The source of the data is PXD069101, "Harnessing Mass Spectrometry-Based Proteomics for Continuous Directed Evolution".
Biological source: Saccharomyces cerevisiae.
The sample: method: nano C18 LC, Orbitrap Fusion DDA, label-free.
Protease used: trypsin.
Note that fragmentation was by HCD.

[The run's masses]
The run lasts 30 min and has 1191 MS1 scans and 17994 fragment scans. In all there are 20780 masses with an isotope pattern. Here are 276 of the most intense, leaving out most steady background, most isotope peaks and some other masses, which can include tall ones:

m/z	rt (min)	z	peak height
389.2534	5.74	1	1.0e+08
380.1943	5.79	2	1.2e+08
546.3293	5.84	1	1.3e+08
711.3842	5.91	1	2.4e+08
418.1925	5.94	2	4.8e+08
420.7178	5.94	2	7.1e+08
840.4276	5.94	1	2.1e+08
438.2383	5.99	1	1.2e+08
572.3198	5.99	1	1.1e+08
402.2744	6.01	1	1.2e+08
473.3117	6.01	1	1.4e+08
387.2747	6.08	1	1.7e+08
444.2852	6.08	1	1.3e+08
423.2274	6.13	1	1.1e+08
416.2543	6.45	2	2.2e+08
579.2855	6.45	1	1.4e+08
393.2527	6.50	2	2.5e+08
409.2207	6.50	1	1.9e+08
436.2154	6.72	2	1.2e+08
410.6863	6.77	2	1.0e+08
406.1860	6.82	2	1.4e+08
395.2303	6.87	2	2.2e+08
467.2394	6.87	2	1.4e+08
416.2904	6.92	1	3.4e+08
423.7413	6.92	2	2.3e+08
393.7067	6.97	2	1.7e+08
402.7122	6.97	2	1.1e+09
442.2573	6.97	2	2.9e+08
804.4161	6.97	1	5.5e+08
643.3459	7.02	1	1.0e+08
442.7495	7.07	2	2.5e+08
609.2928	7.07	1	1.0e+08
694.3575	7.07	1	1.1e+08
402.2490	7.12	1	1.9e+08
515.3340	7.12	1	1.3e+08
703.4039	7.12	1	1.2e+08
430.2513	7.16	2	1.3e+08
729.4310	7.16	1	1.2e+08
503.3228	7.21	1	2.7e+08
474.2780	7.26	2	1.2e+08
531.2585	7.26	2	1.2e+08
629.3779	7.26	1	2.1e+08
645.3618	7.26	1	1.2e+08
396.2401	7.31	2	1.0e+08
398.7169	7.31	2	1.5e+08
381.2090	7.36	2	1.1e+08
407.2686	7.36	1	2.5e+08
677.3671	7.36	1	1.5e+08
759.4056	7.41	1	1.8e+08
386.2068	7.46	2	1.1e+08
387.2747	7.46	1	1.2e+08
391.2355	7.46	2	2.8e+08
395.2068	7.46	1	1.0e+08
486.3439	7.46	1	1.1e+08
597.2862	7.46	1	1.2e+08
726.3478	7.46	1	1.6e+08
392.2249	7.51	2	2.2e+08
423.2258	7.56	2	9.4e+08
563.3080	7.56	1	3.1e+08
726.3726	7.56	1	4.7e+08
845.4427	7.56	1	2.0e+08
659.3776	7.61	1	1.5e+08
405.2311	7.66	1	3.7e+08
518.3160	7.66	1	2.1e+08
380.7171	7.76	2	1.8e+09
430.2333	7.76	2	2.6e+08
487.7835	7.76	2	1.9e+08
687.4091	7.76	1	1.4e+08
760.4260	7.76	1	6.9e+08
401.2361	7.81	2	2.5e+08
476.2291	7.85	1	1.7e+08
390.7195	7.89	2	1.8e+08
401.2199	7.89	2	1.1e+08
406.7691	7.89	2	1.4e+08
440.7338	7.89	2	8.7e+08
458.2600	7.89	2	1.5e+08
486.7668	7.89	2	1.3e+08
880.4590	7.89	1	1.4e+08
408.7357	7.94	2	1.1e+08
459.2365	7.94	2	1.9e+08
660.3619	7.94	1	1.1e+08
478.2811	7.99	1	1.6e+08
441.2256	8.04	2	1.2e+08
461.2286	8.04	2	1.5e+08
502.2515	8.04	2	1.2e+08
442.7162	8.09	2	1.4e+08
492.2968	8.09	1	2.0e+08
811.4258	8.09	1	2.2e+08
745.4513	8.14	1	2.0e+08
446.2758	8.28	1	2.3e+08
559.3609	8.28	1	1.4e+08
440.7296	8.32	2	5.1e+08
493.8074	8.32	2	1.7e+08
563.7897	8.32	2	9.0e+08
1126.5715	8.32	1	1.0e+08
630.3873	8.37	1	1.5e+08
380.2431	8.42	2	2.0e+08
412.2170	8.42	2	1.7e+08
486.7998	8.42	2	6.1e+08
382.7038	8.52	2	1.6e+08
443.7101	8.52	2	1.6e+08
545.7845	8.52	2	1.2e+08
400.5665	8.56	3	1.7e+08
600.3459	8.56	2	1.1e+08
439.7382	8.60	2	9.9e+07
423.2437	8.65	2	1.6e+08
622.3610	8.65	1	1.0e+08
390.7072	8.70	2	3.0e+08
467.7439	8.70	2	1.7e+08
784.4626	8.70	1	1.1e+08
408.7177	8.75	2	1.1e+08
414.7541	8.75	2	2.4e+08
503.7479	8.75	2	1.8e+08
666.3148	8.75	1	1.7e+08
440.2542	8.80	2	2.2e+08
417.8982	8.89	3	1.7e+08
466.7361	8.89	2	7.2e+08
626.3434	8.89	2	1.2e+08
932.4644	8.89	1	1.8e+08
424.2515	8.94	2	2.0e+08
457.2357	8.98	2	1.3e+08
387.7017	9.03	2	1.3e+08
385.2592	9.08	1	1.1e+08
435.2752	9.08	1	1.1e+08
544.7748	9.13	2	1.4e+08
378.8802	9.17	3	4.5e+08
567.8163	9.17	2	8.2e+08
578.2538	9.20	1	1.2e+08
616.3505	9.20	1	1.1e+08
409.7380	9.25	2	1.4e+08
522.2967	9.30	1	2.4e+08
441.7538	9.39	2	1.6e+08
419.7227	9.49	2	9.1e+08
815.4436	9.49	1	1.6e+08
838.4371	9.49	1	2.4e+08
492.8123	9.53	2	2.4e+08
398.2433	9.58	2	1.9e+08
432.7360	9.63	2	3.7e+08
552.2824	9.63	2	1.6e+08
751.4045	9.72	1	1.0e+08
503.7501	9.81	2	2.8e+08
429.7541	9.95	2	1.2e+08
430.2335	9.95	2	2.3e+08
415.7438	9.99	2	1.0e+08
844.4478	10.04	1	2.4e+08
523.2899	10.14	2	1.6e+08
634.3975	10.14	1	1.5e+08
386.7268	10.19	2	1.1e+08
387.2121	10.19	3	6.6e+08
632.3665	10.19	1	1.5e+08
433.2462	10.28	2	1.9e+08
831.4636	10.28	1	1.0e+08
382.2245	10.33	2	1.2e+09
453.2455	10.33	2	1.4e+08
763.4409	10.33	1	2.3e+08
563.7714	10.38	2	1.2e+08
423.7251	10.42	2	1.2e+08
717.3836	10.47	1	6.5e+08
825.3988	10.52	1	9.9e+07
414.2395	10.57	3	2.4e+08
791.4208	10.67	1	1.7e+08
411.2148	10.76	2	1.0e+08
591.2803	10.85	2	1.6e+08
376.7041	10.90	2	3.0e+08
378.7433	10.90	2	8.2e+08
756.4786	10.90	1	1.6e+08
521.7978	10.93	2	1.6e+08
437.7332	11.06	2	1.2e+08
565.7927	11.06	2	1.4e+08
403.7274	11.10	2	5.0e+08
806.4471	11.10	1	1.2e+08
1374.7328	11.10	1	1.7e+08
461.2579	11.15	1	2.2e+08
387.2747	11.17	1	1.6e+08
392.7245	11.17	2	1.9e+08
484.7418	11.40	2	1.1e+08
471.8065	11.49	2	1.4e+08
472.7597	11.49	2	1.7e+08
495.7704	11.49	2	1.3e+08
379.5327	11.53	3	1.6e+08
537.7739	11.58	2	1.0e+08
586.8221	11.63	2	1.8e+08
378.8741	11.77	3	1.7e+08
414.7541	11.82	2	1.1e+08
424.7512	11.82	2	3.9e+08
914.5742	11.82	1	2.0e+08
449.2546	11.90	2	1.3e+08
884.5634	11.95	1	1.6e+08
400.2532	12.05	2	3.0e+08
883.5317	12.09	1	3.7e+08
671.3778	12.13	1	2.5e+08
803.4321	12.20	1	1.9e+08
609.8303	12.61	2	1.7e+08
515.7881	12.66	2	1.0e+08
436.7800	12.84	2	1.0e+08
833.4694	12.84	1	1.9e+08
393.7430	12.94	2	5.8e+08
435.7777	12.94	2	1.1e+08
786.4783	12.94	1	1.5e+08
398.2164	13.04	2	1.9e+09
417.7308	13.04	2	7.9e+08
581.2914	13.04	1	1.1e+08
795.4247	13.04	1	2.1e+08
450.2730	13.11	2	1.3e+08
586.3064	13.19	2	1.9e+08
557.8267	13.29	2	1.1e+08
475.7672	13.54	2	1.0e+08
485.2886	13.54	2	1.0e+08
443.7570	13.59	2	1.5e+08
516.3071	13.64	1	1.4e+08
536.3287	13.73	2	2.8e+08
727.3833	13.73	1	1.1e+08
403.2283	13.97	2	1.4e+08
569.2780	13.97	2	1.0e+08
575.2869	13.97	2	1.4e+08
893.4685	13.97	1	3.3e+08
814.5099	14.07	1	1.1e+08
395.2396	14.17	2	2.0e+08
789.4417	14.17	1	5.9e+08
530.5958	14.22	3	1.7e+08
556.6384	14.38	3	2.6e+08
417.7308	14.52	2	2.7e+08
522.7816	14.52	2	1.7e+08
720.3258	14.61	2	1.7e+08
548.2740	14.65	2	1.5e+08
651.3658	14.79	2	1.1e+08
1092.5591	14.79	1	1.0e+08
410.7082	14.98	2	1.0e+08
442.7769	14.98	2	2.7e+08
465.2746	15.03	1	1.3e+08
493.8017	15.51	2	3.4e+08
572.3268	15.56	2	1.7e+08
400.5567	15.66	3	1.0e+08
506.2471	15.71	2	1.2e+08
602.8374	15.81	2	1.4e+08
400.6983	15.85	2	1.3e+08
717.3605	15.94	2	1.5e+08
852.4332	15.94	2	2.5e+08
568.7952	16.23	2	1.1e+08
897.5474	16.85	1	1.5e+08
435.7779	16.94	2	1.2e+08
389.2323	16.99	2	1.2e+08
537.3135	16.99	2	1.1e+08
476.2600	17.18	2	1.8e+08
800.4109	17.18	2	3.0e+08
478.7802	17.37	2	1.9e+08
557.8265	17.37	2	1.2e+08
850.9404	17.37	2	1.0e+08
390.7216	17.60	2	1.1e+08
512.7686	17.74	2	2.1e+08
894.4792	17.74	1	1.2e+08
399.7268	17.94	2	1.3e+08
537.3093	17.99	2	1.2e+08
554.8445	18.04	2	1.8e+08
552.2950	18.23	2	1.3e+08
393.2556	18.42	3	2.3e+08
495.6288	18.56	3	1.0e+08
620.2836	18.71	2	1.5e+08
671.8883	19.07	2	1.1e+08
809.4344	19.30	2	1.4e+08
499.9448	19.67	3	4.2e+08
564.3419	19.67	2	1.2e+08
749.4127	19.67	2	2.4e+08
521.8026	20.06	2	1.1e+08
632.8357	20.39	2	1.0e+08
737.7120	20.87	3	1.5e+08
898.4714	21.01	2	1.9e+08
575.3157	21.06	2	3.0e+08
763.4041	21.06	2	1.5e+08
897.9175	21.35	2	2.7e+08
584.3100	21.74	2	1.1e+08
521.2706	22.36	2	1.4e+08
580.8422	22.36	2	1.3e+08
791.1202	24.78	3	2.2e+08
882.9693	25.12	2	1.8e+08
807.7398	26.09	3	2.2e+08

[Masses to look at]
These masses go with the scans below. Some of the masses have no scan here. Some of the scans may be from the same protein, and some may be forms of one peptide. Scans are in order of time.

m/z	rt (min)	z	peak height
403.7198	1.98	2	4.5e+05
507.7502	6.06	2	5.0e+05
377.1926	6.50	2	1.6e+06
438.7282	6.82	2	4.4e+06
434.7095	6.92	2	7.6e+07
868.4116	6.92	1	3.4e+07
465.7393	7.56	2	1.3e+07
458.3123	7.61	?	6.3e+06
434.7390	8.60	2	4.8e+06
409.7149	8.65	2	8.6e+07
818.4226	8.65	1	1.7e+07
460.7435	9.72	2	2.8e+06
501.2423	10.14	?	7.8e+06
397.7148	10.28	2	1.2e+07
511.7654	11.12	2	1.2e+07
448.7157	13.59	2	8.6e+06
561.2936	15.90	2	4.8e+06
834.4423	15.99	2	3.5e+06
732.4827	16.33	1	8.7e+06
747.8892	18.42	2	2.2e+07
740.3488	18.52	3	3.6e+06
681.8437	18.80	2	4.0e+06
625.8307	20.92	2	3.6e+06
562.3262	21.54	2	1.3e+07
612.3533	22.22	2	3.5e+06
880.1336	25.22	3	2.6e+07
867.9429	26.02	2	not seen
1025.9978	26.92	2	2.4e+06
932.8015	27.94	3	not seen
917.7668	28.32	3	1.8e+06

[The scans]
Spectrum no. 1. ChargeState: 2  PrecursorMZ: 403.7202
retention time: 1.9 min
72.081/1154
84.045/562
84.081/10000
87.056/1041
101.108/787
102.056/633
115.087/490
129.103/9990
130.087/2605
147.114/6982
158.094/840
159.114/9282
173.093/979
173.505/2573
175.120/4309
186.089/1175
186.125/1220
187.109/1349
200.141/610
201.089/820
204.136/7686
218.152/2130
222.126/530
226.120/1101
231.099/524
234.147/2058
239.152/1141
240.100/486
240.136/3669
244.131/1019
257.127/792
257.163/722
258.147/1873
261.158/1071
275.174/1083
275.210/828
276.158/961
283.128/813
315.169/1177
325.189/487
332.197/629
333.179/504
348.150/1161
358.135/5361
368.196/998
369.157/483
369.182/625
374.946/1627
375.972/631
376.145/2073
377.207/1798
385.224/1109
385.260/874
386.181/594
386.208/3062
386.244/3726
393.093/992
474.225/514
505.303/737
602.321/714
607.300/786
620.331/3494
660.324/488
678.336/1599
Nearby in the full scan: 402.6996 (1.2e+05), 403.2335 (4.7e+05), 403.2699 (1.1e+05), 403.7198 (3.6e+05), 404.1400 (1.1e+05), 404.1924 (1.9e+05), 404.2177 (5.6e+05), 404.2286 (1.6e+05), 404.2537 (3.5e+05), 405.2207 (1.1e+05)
Sequence: SVDKTEK (probable, 90%)
From: Elongation factor 1-alpha (TEF1, P02994)
Interpreted peaks: 72.081 imm. V | 84.045 imm. E-H2O | 84.081 imm. K-NH3 | 101.108 imm. K | 102.056 imm. E | 129.103 y1-H2O | 130.087 y1-NH3 | 147.114 y1 | 159.114 a2 | 187.109 b2 | 258.147 y2-H2O | 276.158 y2 | 377.207 y3 | 474.225 internal-DKTE | 505.303 y4 | 602.321 y5-H2O | 620.331 y5 | 660.324 b6

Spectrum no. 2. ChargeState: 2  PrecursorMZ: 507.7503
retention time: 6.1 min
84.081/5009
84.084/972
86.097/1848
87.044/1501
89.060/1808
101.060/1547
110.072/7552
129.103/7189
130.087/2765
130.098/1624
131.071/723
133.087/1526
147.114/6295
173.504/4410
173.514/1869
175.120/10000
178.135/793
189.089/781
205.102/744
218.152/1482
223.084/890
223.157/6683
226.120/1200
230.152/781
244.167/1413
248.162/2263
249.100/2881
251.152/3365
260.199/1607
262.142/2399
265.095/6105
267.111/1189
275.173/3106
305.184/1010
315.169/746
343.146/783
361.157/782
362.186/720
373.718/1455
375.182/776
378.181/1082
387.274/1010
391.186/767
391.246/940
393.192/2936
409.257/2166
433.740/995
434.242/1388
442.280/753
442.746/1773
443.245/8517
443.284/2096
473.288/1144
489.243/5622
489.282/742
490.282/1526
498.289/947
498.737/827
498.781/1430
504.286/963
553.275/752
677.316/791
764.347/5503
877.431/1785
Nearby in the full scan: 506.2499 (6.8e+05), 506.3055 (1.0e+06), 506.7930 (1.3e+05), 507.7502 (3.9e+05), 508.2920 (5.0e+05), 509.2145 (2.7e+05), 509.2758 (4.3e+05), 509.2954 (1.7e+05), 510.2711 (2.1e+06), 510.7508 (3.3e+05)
Sequence: HISNTAEDK (secure, 99%)
From: Actin-related protein 2/3 complex subunit 2 (ARC35, P53731)
Interpreted peaks: 84.081 imm. K-NH3 | 86.097 imm. L/I | 110.072 imm. H | 129.103 y1-H2O | 130.087 y1-NH3 | 147.114 y1 | 223.157 a2 | 251.152 b2 | 262.142 y2 | 315.169 internal-ISN | 391.186 y3 | 553.275 b5 | 677.316 y6 | 764.347 y7 | 877.431 y8

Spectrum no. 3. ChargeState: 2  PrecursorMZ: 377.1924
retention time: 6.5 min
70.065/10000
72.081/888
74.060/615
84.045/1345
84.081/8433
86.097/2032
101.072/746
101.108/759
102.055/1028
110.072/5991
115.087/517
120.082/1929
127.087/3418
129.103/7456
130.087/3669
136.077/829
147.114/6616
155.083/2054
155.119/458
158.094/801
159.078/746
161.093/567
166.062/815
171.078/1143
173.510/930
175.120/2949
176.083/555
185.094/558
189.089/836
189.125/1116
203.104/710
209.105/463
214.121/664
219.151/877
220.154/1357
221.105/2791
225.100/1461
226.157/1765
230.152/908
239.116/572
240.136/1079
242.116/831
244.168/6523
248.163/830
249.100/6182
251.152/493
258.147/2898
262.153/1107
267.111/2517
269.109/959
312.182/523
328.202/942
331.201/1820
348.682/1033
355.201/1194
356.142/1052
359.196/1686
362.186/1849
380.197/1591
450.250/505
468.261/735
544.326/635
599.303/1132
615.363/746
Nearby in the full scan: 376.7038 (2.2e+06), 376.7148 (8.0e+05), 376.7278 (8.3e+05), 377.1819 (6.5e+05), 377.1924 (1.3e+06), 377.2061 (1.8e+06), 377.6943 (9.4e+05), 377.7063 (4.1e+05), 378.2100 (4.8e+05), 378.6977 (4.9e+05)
Sequence: GPMHSPK (secure, 99%)
From: Carboxypeptidase S (CPS1, P27614)
Interpreted peaks: 70.065 imm. P | 84.081 imm. K-NH3 | 101.108 imm. K | 110.072 imm. H | 127.087 a2 | 129.103 y1-H2O | 130.087 y1-NH3 | 147.114 y1 | 155.083 b2 | 226.157 y2-H2O | 244.168 y2 | 331.201 y3 | 348.682 y6^2 | 356.142 internal-MHS | 450.250 y4-H2O | 468.261 y4 | 599.303 y5

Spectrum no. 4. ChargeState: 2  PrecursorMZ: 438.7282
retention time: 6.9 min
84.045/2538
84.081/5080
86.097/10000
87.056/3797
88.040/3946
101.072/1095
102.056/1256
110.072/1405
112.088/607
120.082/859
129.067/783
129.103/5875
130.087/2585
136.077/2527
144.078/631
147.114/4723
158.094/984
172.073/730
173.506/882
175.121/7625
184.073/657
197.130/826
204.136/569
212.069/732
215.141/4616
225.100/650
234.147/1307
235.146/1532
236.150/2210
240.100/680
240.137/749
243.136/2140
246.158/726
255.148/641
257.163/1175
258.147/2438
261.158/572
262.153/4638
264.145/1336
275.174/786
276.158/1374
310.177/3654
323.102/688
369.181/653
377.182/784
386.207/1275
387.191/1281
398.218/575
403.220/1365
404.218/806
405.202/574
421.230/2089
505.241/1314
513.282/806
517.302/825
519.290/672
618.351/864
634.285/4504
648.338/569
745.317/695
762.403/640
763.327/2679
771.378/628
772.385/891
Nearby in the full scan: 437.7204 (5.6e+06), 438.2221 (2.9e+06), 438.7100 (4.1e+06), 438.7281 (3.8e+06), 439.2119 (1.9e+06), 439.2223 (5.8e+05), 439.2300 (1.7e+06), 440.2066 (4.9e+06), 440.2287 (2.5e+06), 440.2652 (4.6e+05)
Sequence: NGSTLEQK (secure, 99%)
From: Fatty acid synthase subunit beta (FAS1, P07149)
Interpreted peaks: 84.045 imm. E-H2O | 84.081 imm. K-NH3 | 86.097 imm. L/I | 87.056 a1 | 101.072 imm. Q | 102.056 imm. E | 129.103 y1-H2O | 130.087 y1-NH3 | 144.078 a2 | 147.114 y1 | 172.073 b2 | 257.163 y2-H2O | 258.147 y2-NH3 | 275.174 y2 | 386.207 y3-H2O | 387.191 y3-NH3 | 404.218 y3 | 517.302 y4 | 618.351 y5 | 762.403 y7

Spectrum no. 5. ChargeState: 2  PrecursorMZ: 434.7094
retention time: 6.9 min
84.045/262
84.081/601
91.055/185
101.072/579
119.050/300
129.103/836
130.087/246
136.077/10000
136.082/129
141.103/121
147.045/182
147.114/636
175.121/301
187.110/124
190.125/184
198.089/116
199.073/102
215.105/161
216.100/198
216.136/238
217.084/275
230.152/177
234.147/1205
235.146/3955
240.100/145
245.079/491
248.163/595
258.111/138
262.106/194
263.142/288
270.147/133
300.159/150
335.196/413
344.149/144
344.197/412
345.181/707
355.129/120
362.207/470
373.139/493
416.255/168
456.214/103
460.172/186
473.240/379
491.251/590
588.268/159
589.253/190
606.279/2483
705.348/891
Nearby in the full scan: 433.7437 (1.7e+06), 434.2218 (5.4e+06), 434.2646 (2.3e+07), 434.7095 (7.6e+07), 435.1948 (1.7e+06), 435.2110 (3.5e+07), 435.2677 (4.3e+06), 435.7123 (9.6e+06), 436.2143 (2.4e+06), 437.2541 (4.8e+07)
Sequence: YVDEQSK (secure, 99%)
From: Small ribosomal subunit protein uS9A (RPS16A, P0CX51)
Interpreted peaks: 84.045 imm. E-H2O | 84.081 imm. K-NH3 | 101.072 imm. Q | 129.103 y1-H2O | 130.087 y1-NH3 | 136.077 imm. Y | 147.114 y1 | 187.110 internal-VD-CO | 198.089 internal-QS-H2O | 215.105 internal-VD | 216.100 internal-QS | 216.136 y2-H2O | 217.084 internal-DE-CO | 234.147 y2 | 235.146 a2 | 240.100 internal-EQ-H2O | 245.079 internal-DE | 258.111 internal-EQ | 263.142 b2 | 344.149 internal-VDE | 344.197 y3-H2O | 345.181 y3-NH3 | 355.129 internal-DEQ-H2O | 362.207 y3 | 373.139 internal-DEQ | 460.172 internal-DEQS | 473.240 y4-H2O | 491.251 y4 | 588.268 y5-H2O | 589.253 y5-NH3 | 606.279 y5 | 705.348 y6

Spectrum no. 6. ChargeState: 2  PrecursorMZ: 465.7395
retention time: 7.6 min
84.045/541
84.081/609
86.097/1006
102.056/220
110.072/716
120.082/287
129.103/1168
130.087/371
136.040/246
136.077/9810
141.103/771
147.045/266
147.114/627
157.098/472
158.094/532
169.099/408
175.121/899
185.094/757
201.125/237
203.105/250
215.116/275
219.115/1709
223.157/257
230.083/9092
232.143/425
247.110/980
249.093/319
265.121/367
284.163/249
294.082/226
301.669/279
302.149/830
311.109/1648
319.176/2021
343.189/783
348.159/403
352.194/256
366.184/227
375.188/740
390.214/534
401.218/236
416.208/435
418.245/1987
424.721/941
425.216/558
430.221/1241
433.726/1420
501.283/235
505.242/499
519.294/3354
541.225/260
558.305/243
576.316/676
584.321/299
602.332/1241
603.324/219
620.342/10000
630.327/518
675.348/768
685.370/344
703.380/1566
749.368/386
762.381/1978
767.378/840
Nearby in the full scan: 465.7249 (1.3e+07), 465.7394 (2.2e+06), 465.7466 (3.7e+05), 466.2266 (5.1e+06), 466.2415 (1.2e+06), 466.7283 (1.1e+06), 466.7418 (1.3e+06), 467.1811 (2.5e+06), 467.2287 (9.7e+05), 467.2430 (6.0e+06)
Sequence: APSGLDQSR (probable, 90%)
From: Fatty acid synthase subunit beta (FAS1, P07149)
Interpreted peaks: 84.045 imm. Q-NH3 | 86.097 imm. L/I | 141.103 a2 | 158.094 y1-NH3 | 169.099 b2 | 175.121 y1 | 390.214 y3 | 430.221 y8^2 | 505.242 y4 | 675.348 y6 | 762.381 y7

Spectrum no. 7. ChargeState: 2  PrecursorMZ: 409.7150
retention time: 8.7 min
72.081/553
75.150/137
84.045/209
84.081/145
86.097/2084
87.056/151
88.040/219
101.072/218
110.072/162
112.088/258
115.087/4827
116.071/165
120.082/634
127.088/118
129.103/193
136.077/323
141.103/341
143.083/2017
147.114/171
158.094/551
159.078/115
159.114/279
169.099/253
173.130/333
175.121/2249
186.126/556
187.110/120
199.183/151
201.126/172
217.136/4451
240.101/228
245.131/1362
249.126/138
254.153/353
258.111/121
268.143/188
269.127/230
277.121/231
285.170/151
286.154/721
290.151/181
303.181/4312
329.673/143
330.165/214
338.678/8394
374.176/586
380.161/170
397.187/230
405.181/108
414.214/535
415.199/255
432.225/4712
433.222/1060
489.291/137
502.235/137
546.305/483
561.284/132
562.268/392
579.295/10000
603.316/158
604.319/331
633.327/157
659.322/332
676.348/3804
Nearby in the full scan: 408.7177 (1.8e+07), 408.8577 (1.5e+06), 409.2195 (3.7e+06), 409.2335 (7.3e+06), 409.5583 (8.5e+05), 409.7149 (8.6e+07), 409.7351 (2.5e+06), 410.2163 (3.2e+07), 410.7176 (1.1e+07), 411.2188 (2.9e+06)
Sequence: AAPFEQR (secure, 99%)
From: 5-methyltetrahydropteroyltriglutamate--homocysteine methyltransferase (MET6, P05694)
Interpreted peaks: 84.045 imm. E-H2O | 101.072 imm. Q | 112.088 imm. R-NH3 | 115.087 a2 | 120.082 imm. F | 141.103 internal-AP-CO | 143.083 b2 | 158.094 y1-NH3 | 169.099 internal-AP | 175.121 y1 | 217.136 internal-PF-CO | 240.101 internal-EQ-H2O | 245.131 internal-PF | 249.126 internal-FE-CO | 258.111 internal-EQ | 277.121 internal-FE | 285.170 y2-H2O | 286.154 y2-NH3 | 290.151 y4^2 | 303.181 y2 | 329.673 y5-H2O^2 | 330.165 y5-NH3^2 | 338.678 y5^2 | 374.176 internal-PFE | 405.181 internal-FEQ | 414.214 y3-H2O | 415.199 y3-NH3 | 432.225 y3 | 502.235 internal-PFEQ | 561.284 y4-H2O | 562.268 y4-NH3 | 579.295 y4 | 659.322 y5-NH3 | 676.348 y5

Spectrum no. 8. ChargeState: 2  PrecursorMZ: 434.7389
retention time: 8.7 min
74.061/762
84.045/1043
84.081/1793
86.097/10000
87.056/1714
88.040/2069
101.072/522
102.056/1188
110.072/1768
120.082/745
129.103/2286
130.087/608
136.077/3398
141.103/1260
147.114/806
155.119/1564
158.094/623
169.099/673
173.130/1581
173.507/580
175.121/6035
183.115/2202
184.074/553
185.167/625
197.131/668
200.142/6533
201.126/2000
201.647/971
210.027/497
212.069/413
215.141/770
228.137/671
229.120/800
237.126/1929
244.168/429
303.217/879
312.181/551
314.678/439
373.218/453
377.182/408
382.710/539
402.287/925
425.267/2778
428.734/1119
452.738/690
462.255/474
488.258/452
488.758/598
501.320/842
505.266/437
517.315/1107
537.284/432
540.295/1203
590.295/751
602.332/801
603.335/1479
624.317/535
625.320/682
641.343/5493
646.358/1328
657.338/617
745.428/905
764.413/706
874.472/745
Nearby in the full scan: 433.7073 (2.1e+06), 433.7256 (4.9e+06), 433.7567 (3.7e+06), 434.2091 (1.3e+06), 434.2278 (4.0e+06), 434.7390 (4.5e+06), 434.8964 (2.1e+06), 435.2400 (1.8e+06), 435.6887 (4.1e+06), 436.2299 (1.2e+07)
Sequence: NITDLHR (secure, 98%)
From: Isoleucine--tRNA ligase, cytoplasmic (ILS1, P09436)
Interpreted peaks: 74.061 imm. T | 86.097 imm. L/I | 87.056 a1 | 88.040 imm. D | 110.072 imm. H | 158.094 y1-NH3 | 175.121 y1 | 197.131 internal-IT-H2O | 200.142 a2 | 201.126 internal-DL-CO | 215.141 internal-IT | 228.137 b2 | 229.120 internal-DL | 312.181 y2 | 425.267 y3 | 540.295 y4 | 624.317 y5-NH3 | 641.343 y5

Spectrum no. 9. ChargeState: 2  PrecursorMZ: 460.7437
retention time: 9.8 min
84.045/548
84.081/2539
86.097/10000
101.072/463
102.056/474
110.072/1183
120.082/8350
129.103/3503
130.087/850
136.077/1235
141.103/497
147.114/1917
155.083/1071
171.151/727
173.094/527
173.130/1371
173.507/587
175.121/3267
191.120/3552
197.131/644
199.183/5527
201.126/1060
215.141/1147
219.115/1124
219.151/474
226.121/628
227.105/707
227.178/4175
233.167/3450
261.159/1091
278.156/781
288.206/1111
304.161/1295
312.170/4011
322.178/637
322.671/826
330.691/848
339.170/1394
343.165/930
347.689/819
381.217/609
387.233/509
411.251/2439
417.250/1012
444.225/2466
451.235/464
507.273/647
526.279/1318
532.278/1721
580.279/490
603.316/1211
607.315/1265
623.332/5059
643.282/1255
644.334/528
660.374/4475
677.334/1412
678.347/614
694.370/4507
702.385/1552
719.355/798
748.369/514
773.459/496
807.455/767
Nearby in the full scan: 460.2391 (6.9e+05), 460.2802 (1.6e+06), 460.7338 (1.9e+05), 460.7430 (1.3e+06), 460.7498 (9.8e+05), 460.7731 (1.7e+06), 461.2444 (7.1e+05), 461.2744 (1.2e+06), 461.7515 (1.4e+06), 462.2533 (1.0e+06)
Sequence: ELAPEYAK (probable, 95%)
From: Anthranilate phosphoribosyltransferase (TRP4, P07285)
Interpreted peaks: 84.045 imm. E-H2O | 84.081 imm. K-NH3 | 86.097 imm. L/I | 102.056 a1 | 129.103 y1-H2O | 130.087 y1-NH3 | 136.077 imm. Y | 147.114 y1 | 201.126 y2-NH3 | 215.141 a2 | 304.161 y5^2 | 381.217 y3 | 607.315 y5 | 678.347 y6

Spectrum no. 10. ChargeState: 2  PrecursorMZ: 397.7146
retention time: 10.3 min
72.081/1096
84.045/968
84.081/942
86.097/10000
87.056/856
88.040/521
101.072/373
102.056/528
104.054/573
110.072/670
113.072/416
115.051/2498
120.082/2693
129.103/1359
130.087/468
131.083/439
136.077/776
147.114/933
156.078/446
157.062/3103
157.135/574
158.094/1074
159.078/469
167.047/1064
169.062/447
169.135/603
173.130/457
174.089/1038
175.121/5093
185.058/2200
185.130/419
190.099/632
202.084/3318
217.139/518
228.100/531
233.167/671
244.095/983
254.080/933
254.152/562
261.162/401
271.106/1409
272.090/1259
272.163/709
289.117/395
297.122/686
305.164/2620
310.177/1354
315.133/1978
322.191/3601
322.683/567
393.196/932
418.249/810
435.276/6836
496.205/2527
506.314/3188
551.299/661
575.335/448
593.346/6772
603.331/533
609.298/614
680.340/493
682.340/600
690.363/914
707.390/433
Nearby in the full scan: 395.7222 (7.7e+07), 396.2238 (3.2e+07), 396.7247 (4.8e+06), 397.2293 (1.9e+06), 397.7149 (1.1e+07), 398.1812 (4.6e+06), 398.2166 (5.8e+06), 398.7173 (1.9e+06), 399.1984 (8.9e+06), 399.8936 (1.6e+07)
Sequence: SNSALFR (secure, 99%)
From: Fatty acid synthase subunit beta (FAS1, P07149)
Interpreted peaks: 86.097 imm. L/I | 87.056 imm. N | 120.082 imm. F | 131.083 internal-SA-CO | 157.135 internal-AL-CO | 158.094 y1-NH3 | 159.078 internal-SA | 174.089 a2 | 175.121 y1 | 185.058 b2-NH3 | 185.130 internal-AL | 202.084 b2 | 233.167 internal-LF-CO | 254.152 internal-SAL-H2O | 261.162 internal-LF | 271.106 b3-H2O | 272.090 b3-NH3 | 272.163 internal-SAL | 289.117 b3 | 305.164 y2-NH3 | 322.191 y2 | 418.249 y3-NH3 | 435.276 y3 | 506.314 y4 | 575.335 y5-H2O | 593.346 y5 | 690.363 y6-NH3 | 707.390 y6

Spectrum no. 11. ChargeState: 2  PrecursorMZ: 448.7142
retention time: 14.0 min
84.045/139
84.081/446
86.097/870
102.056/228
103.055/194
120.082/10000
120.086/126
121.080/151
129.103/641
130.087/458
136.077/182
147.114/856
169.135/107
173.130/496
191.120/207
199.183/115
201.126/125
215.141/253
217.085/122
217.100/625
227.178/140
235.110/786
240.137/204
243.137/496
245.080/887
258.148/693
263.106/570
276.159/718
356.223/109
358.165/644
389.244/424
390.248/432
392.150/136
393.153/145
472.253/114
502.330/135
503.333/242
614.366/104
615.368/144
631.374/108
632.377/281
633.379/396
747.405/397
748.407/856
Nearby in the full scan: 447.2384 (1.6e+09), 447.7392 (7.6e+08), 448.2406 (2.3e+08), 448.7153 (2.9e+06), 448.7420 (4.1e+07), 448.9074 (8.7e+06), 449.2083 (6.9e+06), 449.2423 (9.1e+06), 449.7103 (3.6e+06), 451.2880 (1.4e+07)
Sequence: none found

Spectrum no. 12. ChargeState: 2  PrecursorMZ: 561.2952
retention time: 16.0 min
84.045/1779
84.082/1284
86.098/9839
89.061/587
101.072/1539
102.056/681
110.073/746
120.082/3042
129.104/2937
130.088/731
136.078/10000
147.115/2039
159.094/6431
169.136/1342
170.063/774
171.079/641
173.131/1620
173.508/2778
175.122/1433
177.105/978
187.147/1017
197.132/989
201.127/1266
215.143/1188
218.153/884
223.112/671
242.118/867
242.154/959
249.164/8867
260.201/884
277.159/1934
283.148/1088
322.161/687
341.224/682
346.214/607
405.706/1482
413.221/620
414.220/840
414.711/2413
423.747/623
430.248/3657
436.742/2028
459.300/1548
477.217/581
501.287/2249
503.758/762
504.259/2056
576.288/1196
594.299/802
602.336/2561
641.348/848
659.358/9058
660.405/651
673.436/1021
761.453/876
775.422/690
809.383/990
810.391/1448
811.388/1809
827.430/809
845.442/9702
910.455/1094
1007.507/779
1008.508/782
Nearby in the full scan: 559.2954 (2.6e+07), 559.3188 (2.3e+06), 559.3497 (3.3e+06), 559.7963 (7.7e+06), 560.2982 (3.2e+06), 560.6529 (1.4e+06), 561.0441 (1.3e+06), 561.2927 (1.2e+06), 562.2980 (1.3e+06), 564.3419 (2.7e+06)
Sequence: LYWGTAPTGR (secure, 99%)
From: Tyrosine--tRNA ligase, cytoplasmic (TYS1, P36421)
Interpreted peaks: 86.098 imm. L/I | 136.078 imm. Y | 159.094 imm. W | 175.122 y1 | 249.164 a2 | 277.159 b2 | 413.221 y4-NH3 | 414.220 y8-H2O^2 | 414.711 y8-NH3^2 | 430.248 y4 | 501.287 y5 | 602.336 y6 | 641.348 y7-H2O | 659.358 y7 | 827.430 y8-H2O | 845.442 y8 | 1008.508 y9

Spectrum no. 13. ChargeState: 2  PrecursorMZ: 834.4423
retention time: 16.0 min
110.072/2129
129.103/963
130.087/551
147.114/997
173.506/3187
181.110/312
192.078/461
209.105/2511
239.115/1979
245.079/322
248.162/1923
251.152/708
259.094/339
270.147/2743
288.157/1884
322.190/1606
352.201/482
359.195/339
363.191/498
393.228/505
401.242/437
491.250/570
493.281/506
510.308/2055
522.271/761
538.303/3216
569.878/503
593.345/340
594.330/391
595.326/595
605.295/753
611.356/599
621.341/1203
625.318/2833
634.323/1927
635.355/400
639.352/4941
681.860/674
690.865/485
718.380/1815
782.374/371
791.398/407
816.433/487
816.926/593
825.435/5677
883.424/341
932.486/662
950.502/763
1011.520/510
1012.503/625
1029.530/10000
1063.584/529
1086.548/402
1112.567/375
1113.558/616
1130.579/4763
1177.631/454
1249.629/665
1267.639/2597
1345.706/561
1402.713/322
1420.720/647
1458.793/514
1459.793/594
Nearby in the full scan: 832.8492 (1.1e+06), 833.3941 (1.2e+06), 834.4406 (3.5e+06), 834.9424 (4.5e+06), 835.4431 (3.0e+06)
Sequence: SSLLHTPVDLNNETK (secure, 99%)
From: 5-methyltetrahydropteroyltriglutamate--homocysteine methyltransferase (MET6, P05694)
Interpreted peaks: 110.072 imm. H | 129.103 y1-H2O | 130.087 y1-NH3 | 147.114 y1 | 239.115 internal-HT | 248.162 y2 | 251.152 internal-LH | 270.147 b3-H2O | 288.157 b3 | 352.201 internal-LHT | 359.195 y3-H2O | 401.242 b4 | 491.250 y4 | 510.308 a5 | 538.303 b5 | 605.295 y5 | 611.356 a6 | 621.341 b6-H2O | 625.318 y11-H2O^2 | 634.323 y11^2 | 639.352 b6 | 681.860 y12-H2O^2 | 690.865 y12^2 | 718.380 y6 | 825.435 precursor-H2O^2 | 950.502 b9 | 1011.520 y9-H2O | 1012.503 y9-NH3 | 1029.530 y9 | 1063.584 b10 | 1112.567 y10-H2O | 1113.558 y10-NH3 | 1130.579 y10 | 1177.631 b11 | 1249.629 y11-H2O | 1267.639 y11 | 1402.713 b13-H2O | 1420.720 b13

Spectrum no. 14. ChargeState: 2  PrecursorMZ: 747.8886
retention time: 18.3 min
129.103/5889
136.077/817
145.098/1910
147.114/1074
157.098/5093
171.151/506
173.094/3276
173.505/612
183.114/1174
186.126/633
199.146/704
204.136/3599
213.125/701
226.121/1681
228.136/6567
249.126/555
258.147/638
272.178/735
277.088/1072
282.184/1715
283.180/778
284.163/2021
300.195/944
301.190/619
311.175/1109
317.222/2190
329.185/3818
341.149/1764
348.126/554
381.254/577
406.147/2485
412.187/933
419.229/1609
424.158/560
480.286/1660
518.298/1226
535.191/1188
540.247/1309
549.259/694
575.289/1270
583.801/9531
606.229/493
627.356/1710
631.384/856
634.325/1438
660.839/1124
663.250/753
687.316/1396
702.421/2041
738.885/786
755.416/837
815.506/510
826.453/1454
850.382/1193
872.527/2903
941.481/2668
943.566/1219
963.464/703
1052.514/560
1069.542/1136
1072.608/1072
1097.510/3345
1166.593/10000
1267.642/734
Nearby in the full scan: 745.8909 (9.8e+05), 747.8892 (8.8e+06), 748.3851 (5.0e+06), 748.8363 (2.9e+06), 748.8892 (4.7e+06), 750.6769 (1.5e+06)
Sequence: GVATPQDAQFYLGK (secure, 99%)
From: Large ribosomal subunit protein eL33A (RPL33A, P05744)
Interpreted peaks: 129.103 a2 | 136.077 imm. Y | 145.098 internal-AT-CO | 147.114 y1 | 157.098 b2 | 173.094 internal-AT | 186.126 y2-H2O | 204.136 y2 | 226.121 internal-PQ | 228.136 b3 | 300.195 y3-NH3 | 301.190 a4 | 311.175 b4-H2O | 317.222 y3 | 329.185 b4 | 341.149 internal-PQD | 412.187 internal-PQDA | 480.286 y4 | 540.247 internal-PQDAQ | 575.289 y10-NH3^2 | 583.801 y10^2 | 627.356 y5 | 634.325 y11^2 | 660.839 y12-H2O^2 | 687.316 internal-PQDAQF | 738.885 precursor-H2O^2 | 755.416 y6 | 826.453 y7 | 941.481 y8 | 1052.514 y9-NH3 | 1069.542 y9 | 1166.593 y10 | 1267.642 y11

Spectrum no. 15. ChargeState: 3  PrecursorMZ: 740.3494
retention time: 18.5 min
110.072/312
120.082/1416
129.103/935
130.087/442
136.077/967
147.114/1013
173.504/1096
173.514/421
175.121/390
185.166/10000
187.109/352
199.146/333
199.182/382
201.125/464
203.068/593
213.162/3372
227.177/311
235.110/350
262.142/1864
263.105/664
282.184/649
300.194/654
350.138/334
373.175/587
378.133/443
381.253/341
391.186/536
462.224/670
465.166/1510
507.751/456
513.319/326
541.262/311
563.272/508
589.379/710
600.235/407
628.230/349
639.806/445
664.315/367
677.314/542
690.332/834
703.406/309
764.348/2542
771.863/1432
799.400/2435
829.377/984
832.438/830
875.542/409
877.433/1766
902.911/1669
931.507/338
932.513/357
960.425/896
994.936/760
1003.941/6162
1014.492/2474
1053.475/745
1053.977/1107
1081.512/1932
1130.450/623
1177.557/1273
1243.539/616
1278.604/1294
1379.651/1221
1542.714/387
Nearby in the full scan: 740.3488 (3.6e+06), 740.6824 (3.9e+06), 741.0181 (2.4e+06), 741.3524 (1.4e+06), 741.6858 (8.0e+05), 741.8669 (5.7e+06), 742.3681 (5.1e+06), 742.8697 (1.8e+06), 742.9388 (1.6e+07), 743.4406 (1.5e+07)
Compared with scan 2, this peptide measures about 1204.54 Da heavier. The peaks in common include scan 2's y1, y2, y3, y7 and y8.
Sequence: IVSDFDYTTYHISNTAEDK (secure, 99%)
From: Actin-related protein 2/3 complex subunit 2 (ARC35, P53731)
Interpreted peaks: 110.072 imm. H | 120.082 imm. F | 129.103 y1-H2O | 130.087 y1-NH3 | 136.077 imm. Y | 147.114 y1 | 185.166 a2 | 187.109 internal-VS | 201.125 internal-IS | 203.068 internal-SD | 213.162 b2 | 235.110 internal-DF-CO | 262.142 y2 | 263.105 internal-DF | 282.184 b3-H2O | 300.194 b3 | 350.138 internal-SDF | 373.175 y3-H2O | 378.133 internal-DFD | 391.186 y3 | 462.224 y4 | 465.166 internal-SDFD | 507.751 y9^2 | 563.272 y5 | 639.806 y11^2 | 677.314 b6 | 690.332 y12^2 | 764.348 y7 | 771.863 b13^2 | 829.377 y14^2 | 877.433 y8 | 902.911 y15^2 | 960.425 y16^2 | 994.936 y17-H2O^2 | 1003.941 y17^2 | 1014.492 y9 | 1053.475 y18^2 | 1053.977 y18^2+i | 1177.557 y10 | 1278.604 y11 | 1379.651 y12 | 1542.714 b13

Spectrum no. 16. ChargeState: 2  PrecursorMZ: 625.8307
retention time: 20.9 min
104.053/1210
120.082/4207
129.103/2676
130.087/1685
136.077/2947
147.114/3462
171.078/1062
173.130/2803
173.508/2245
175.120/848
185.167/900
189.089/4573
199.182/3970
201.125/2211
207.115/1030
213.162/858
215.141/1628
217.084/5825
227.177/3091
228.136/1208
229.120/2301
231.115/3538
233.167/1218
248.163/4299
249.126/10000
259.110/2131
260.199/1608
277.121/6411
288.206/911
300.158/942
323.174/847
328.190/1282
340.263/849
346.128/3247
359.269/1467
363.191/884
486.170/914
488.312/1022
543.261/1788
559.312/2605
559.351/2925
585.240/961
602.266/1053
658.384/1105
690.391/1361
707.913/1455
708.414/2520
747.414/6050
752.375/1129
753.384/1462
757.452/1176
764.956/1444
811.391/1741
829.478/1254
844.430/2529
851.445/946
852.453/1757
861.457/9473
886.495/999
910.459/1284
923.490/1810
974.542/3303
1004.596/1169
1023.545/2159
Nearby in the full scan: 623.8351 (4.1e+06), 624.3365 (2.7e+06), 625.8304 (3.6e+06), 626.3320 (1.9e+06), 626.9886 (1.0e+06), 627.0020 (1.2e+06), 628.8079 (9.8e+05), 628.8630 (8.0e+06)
Sequence: EFINGMAEVIK (secure, 99%)
From: Pentafunctional AROM polypeptide (ARO1, P08566)
Interpreted peaks: 104.053 imm. M | 120.082 imm. F | 129.103 y1-H2O | 130.087 y1-NH3 | 147.114 y1 | 185.167 internal-VI-CO | 201.125 internal-EV-CO | 213.162 internal-VI | 228.136 internal-IN | 229.120 internal-EV | 249.126 a2 | 259.110 b2-H2O | 260.199 y2 | 277.121 b2 | 300.158 internal-AEV | 359.269 y3 | 488.312 y4 | 543.261 b5-H2O | 559.351 y5 | 690.391 y6 | 747.414 y7 | 844.430 y8-NH3 | 861.457 y8 | 974.542 y9

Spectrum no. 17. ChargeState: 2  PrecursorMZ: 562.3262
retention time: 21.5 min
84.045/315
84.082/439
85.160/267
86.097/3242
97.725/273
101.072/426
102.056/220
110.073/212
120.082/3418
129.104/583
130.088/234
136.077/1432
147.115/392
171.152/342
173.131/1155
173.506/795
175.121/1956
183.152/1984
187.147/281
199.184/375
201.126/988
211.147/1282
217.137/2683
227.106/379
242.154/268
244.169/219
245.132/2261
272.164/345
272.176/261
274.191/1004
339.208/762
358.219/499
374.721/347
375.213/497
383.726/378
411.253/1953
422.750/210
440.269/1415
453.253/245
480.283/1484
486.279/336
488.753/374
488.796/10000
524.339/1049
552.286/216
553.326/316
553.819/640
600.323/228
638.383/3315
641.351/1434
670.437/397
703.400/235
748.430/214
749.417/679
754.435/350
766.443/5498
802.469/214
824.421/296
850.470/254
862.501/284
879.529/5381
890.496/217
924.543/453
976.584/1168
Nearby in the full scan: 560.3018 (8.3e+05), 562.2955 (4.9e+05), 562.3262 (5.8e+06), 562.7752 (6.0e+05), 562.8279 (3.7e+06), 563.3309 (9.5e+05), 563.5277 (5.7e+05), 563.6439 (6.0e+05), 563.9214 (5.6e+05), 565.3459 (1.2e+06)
Sequence: no peptide assigned

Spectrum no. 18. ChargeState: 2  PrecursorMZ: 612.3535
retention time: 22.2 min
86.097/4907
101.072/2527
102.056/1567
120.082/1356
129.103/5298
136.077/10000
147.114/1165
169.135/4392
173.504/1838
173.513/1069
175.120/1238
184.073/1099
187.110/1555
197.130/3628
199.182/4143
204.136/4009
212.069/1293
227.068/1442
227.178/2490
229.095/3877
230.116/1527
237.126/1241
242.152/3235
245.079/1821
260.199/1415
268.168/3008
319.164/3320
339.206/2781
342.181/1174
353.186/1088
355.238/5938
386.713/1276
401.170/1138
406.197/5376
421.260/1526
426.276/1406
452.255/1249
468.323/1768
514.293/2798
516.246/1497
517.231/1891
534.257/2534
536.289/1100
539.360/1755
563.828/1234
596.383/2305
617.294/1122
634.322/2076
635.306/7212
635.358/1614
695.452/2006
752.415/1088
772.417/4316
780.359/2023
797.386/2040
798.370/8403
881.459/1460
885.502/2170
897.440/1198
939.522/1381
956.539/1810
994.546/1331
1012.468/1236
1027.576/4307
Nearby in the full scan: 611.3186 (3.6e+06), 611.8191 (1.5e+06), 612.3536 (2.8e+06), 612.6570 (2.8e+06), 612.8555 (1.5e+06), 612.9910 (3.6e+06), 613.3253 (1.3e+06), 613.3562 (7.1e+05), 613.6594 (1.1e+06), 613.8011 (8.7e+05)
Sequence: PVAALHVDFVR (secure, 99%)
From: 5-methyltetrahydropteroyltriglutamate--homocysteine methyltransferase (MET6, P05694)
Interpreted peaks: 86.097 imm. L/I | 120.082 imm. F | 169.135 a2 | 175.120 y1 | 197.130 b2 | 242.152 internal-VAA | 268.168 b3 | 339.206 b4 | 355.238 internal-VAAL | 386.713 y6^2 | 421.260 y3 | 514.293 y9^2 | 536.289 y4 | 563.828 y10^2 | 635.358 y5 | 772.417 y6 | 885.502 y7 | 939.522 y8-NH3 | 956.539 y8 | 1027.576 y9

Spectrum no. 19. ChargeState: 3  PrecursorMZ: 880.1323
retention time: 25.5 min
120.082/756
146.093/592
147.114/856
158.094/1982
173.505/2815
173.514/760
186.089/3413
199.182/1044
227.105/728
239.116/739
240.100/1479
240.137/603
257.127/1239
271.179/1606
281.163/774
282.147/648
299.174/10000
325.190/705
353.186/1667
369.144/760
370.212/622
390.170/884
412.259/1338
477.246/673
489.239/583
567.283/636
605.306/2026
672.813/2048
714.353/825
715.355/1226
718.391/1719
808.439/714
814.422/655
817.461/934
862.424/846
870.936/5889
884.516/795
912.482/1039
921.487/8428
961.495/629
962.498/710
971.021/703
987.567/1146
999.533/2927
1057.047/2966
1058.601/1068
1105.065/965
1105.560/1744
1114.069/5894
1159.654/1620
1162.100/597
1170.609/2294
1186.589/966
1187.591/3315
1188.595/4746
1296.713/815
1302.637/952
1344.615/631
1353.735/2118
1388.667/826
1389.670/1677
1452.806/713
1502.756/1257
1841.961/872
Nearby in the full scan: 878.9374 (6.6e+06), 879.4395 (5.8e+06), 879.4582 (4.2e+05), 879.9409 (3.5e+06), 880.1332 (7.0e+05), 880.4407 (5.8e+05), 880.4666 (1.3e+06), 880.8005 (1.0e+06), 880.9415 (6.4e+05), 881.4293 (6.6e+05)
Sequence: NALINN[+0.9840]GVPEYVGHTAGLVIGAGGTSR (secure, 98%)
From: Pentafunctional AROM polypeptide (ARO1, P08566)
Interpreted peaks: 158.094 a2 | 186.089 b2 | 227.105 internal-PE | 239.116 internal-HT | 271.179 a3 | 281.163 b3-H2O | 282.147 b3-NH3 | 299.174 b3 | 390.170 internal-PEY | 412.259 b4 | 477.246 y5 | 489.239 internal-VPEY | 605.306 y7 | 718.391 y8 | 808.439 y17^2 | 817.461 y9 | 912.482 y19-H2O^2 | 921.487 y19^2 | 971.021 y20^2 | 987.567 y11 | 999.533 y21^2 | 1057.047 y22^2 | 1058.601 y12 | 1105.065 y23-H2O^2 | 1105.560 y23-NH3^2 | 1114.069 y23^2 | 1159.654 y13 | 1162.100 y24-NH3^2 | 1170.609 y24^2 | 1186.589 b11 | 1296.713 y14 | 1353.735 y15 | 1452.806 y16 | 1841.961 y19

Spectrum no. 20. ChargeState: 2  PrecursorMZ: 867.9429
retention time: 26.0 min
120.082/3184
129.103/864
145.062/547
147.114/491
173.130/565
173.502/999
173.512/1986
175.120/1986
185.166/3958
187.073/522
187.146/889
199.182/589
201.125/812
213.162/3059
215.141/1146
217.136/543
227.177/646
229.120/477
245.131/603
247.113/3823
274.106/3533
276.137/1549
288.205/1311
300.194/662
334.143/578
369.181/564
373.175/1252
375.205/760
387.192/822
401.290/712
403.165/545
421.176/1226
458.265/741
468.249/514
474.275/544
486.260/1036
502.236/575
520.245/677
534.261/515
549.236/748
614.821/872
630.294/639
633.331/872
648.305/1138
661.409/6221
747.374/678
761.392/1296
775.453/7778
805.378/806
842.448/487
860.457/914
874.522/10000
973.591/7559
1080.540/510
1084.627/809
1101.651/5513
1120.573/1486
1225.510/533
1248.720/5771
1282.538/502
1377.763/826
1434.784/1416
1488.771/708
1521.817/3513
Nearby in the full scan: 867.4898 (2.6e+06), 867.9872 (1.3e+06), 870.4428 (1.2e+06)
Sequence: not identified

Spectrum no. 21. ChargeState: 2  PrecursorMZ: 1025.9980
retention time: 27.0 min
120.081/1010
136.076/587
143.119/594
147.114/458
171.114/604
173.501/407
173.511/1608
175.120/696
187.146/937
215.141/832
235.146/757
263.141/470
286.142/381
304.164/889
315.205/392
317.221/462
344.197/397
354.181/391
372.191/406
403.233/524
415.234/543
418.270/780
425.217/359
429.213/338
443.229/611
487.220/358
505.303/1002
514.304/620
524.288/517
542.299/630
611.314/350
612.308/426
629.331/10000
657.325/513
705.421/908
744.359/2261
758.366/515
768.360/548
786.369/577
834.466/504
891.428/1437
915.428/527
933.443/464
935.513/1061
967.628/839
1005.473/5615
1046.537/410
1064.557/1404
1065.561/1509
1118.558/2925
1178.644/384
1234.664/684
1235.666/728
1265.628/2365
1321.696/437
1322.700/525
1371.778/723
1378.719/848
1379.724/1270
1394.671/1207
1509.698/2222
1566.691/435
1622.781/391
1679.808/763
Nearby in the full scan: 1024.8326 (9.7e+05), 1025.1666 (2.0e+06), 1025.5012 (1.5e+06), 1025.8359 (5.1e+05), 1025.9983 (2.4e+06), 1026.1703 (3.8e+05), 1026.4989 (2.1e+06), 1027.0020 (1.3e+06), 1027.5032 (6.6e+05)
Sequence: VAGGSGLDEFINFDPEVER (secure, 99%)
From: Acetolactate synthase catalytic subunit, mitochondrial (ILV2, P07342)
Interpreted peaks: 120.081 imm. F | 143.119 a2 | 171.114 b2 | 175.120 y1 | 286.142 internal-GLD | 304.164 y2 | 344.197 a5 | 354.181 b5-H2O | 372.191 b5 | 403.233 y3 | 429.213 b6 | 514.304 a7 | 524.288 b7-H2O | 542.299 b7 | 611.314 y5-H2O | 612.308 y5-NH3 | 629.331 y5 | 657.325 b8 | 744.359 y6 | 768.360 b9-H2O | 786.369 b9 | 891.428 y7 | 915.428 b10-H2O | 933.443 b10 | 1005.473 y8 | 1118.558 y9 | 1265.628 y10 | 1394.671 y11 | 1509.698 y12 | 1622.781 y13 | 1679.808 y14

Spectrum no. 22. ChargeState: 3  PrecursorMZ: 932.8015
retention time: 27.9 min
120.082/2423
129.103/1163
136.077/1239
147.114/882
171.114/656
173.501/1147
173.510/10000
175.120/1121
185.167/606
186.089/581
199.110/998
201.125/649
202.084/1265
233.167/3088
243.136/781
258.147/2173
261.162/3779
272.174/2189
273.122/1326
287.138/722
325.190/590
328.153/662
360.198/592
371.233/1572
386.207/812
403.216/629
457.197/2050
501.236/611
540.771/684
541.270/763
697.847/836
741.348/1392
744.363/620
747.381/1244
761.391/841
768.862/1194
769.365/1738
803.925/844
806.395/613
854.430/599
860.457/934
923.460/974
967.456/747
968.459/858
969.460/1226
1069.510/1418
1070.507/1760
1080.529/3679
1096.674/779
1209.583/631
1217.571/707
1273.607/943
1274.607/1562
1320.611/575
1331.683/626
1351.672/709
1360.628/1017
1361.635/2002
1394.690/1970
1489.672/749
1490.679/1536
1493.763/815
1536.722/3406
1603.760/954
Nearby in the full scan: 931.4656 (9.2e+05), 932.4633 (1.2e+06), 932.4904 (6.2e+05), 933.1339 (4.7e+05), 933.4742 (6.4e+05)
Sequence: no reliable match

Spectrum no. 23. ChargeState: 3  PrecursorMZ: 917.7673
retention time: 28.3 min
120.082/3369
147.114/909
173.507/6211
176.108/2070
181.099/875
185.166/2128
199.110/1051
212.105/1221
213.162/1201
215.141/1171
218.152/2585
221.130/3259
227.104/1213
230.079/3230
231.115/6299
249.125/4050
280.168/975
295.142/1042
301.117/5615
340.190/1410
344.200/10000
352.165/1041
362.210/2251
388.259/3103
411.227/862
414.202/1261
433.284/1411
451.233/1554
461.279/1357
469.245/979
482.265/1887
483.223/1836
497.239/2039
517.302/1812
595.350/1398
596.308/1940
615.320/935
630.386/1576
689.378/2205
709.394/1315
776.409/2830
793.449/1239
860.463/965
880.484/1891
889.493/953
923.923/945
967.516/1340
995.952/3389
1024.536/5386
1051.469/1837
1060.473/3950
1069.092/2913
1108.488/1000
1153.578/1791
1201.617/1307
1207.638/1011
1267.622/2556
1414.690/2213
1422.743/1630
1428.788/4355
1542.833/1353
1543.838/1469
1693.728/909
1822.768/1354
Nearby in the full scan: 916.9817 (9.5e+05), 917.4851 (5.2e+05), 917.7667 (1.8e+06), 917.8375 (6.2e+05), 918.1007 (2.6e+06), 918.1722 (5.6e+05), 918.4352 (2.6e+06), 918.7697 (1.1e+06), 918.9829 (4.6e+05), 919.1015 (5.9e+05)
Sequence: unidentified
Several fragments fit a peptide of similar m/z: NDAITVPEIAALNPDTLLISPGPGHPK (3+, m/z 917.50): 147.114 y1 | 230.079 b2 | 301.117 b3 | 414.202 b4 | 689.378 y7 | 776.409 y8 | 889.493 y9 | 1024.536 b10 | 1428.788 y14 | 1542.833 y15

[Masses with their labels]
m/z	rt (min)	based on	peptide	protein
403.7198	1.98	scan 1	SVDKTEK	TEF1
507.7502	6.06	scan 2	HISNTAEDK	ARC35
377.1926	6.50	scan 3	GPMHSPK	CPS1
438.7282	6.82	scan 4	NGSTLEQK	FAS1
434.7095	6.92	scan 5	YVDEQSK	RPS16A
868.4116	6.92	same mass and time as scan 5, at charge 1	YVDEQSK	RPS16A
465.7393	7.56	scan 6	APSGLDQSR	FAS1
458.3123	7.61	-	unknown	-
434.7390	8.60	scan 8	NITDLHR	ILS1
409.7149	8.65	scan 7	AAPFEQR	MET6
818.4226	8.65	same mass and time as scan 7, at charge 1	AAPFEQR	MET6
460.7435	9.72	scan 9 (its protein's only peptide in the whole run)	ELAPEYAK	TRP4 (rests on one peptide)
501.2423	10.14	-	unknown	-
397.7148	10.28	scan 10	SNSALFR	FAS1
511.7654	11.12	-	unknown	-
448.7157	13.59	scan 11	unknown	-
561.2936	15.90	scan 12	LYWGTAPTGR	TYS1
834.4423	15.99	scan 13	SSLLHTPVDLNNETK	MET6
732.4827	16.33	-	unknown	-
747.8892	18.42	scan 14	GVATPQDAQFYLGK	RPL33A
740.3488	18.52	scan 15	IVSDFDYTTYHISNTAEDK	ARC35
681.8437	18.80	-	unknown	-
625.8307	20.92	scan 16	EFINGMAEVIK	ARO1
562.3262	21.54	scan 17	unknown	-
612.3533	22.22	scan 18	PVAALHVDFVR	MET6
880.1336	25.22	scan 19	NALINN[+0.9840]GVPEYVGHTAGLVIGAGGTSR	ARO1
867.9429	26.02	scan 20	unknown	-
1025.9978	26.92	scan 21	VAGGSGLDEFINFDPEVER	ILV2
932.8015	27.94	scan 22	unknown	-
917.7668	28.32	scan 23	unknown	-

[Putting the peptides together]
- Scans 2 and 15: 2 peptides of Actin-related protein 2/3 complex subunit 2 (ARC35, P53731). These scans cover residues 33-51 of its 342 residues.
- Scans 4, 6 and 10: 3 peptides of Fatty acid synthase subunit beta (FAS1, P07149). These scans cover residues 141-147, 398-406 and 1523-1530 of its 2051 residues.
- Scans 7, 13 and 18: 3 peptides of 5-methyltetrahydropteroyltriglutamate--homocysteine methyltransferase (MET6, P05694). These scans cover residues 267-277, 335-349 and 420-426 of its 767 residues.
- Scans 16 and 19: 2 peptides of Pentafunctional AROM polypeptide (ARO1, P08566). These scans cover residues 182-192 and 1413-1439 of its 1588 residues.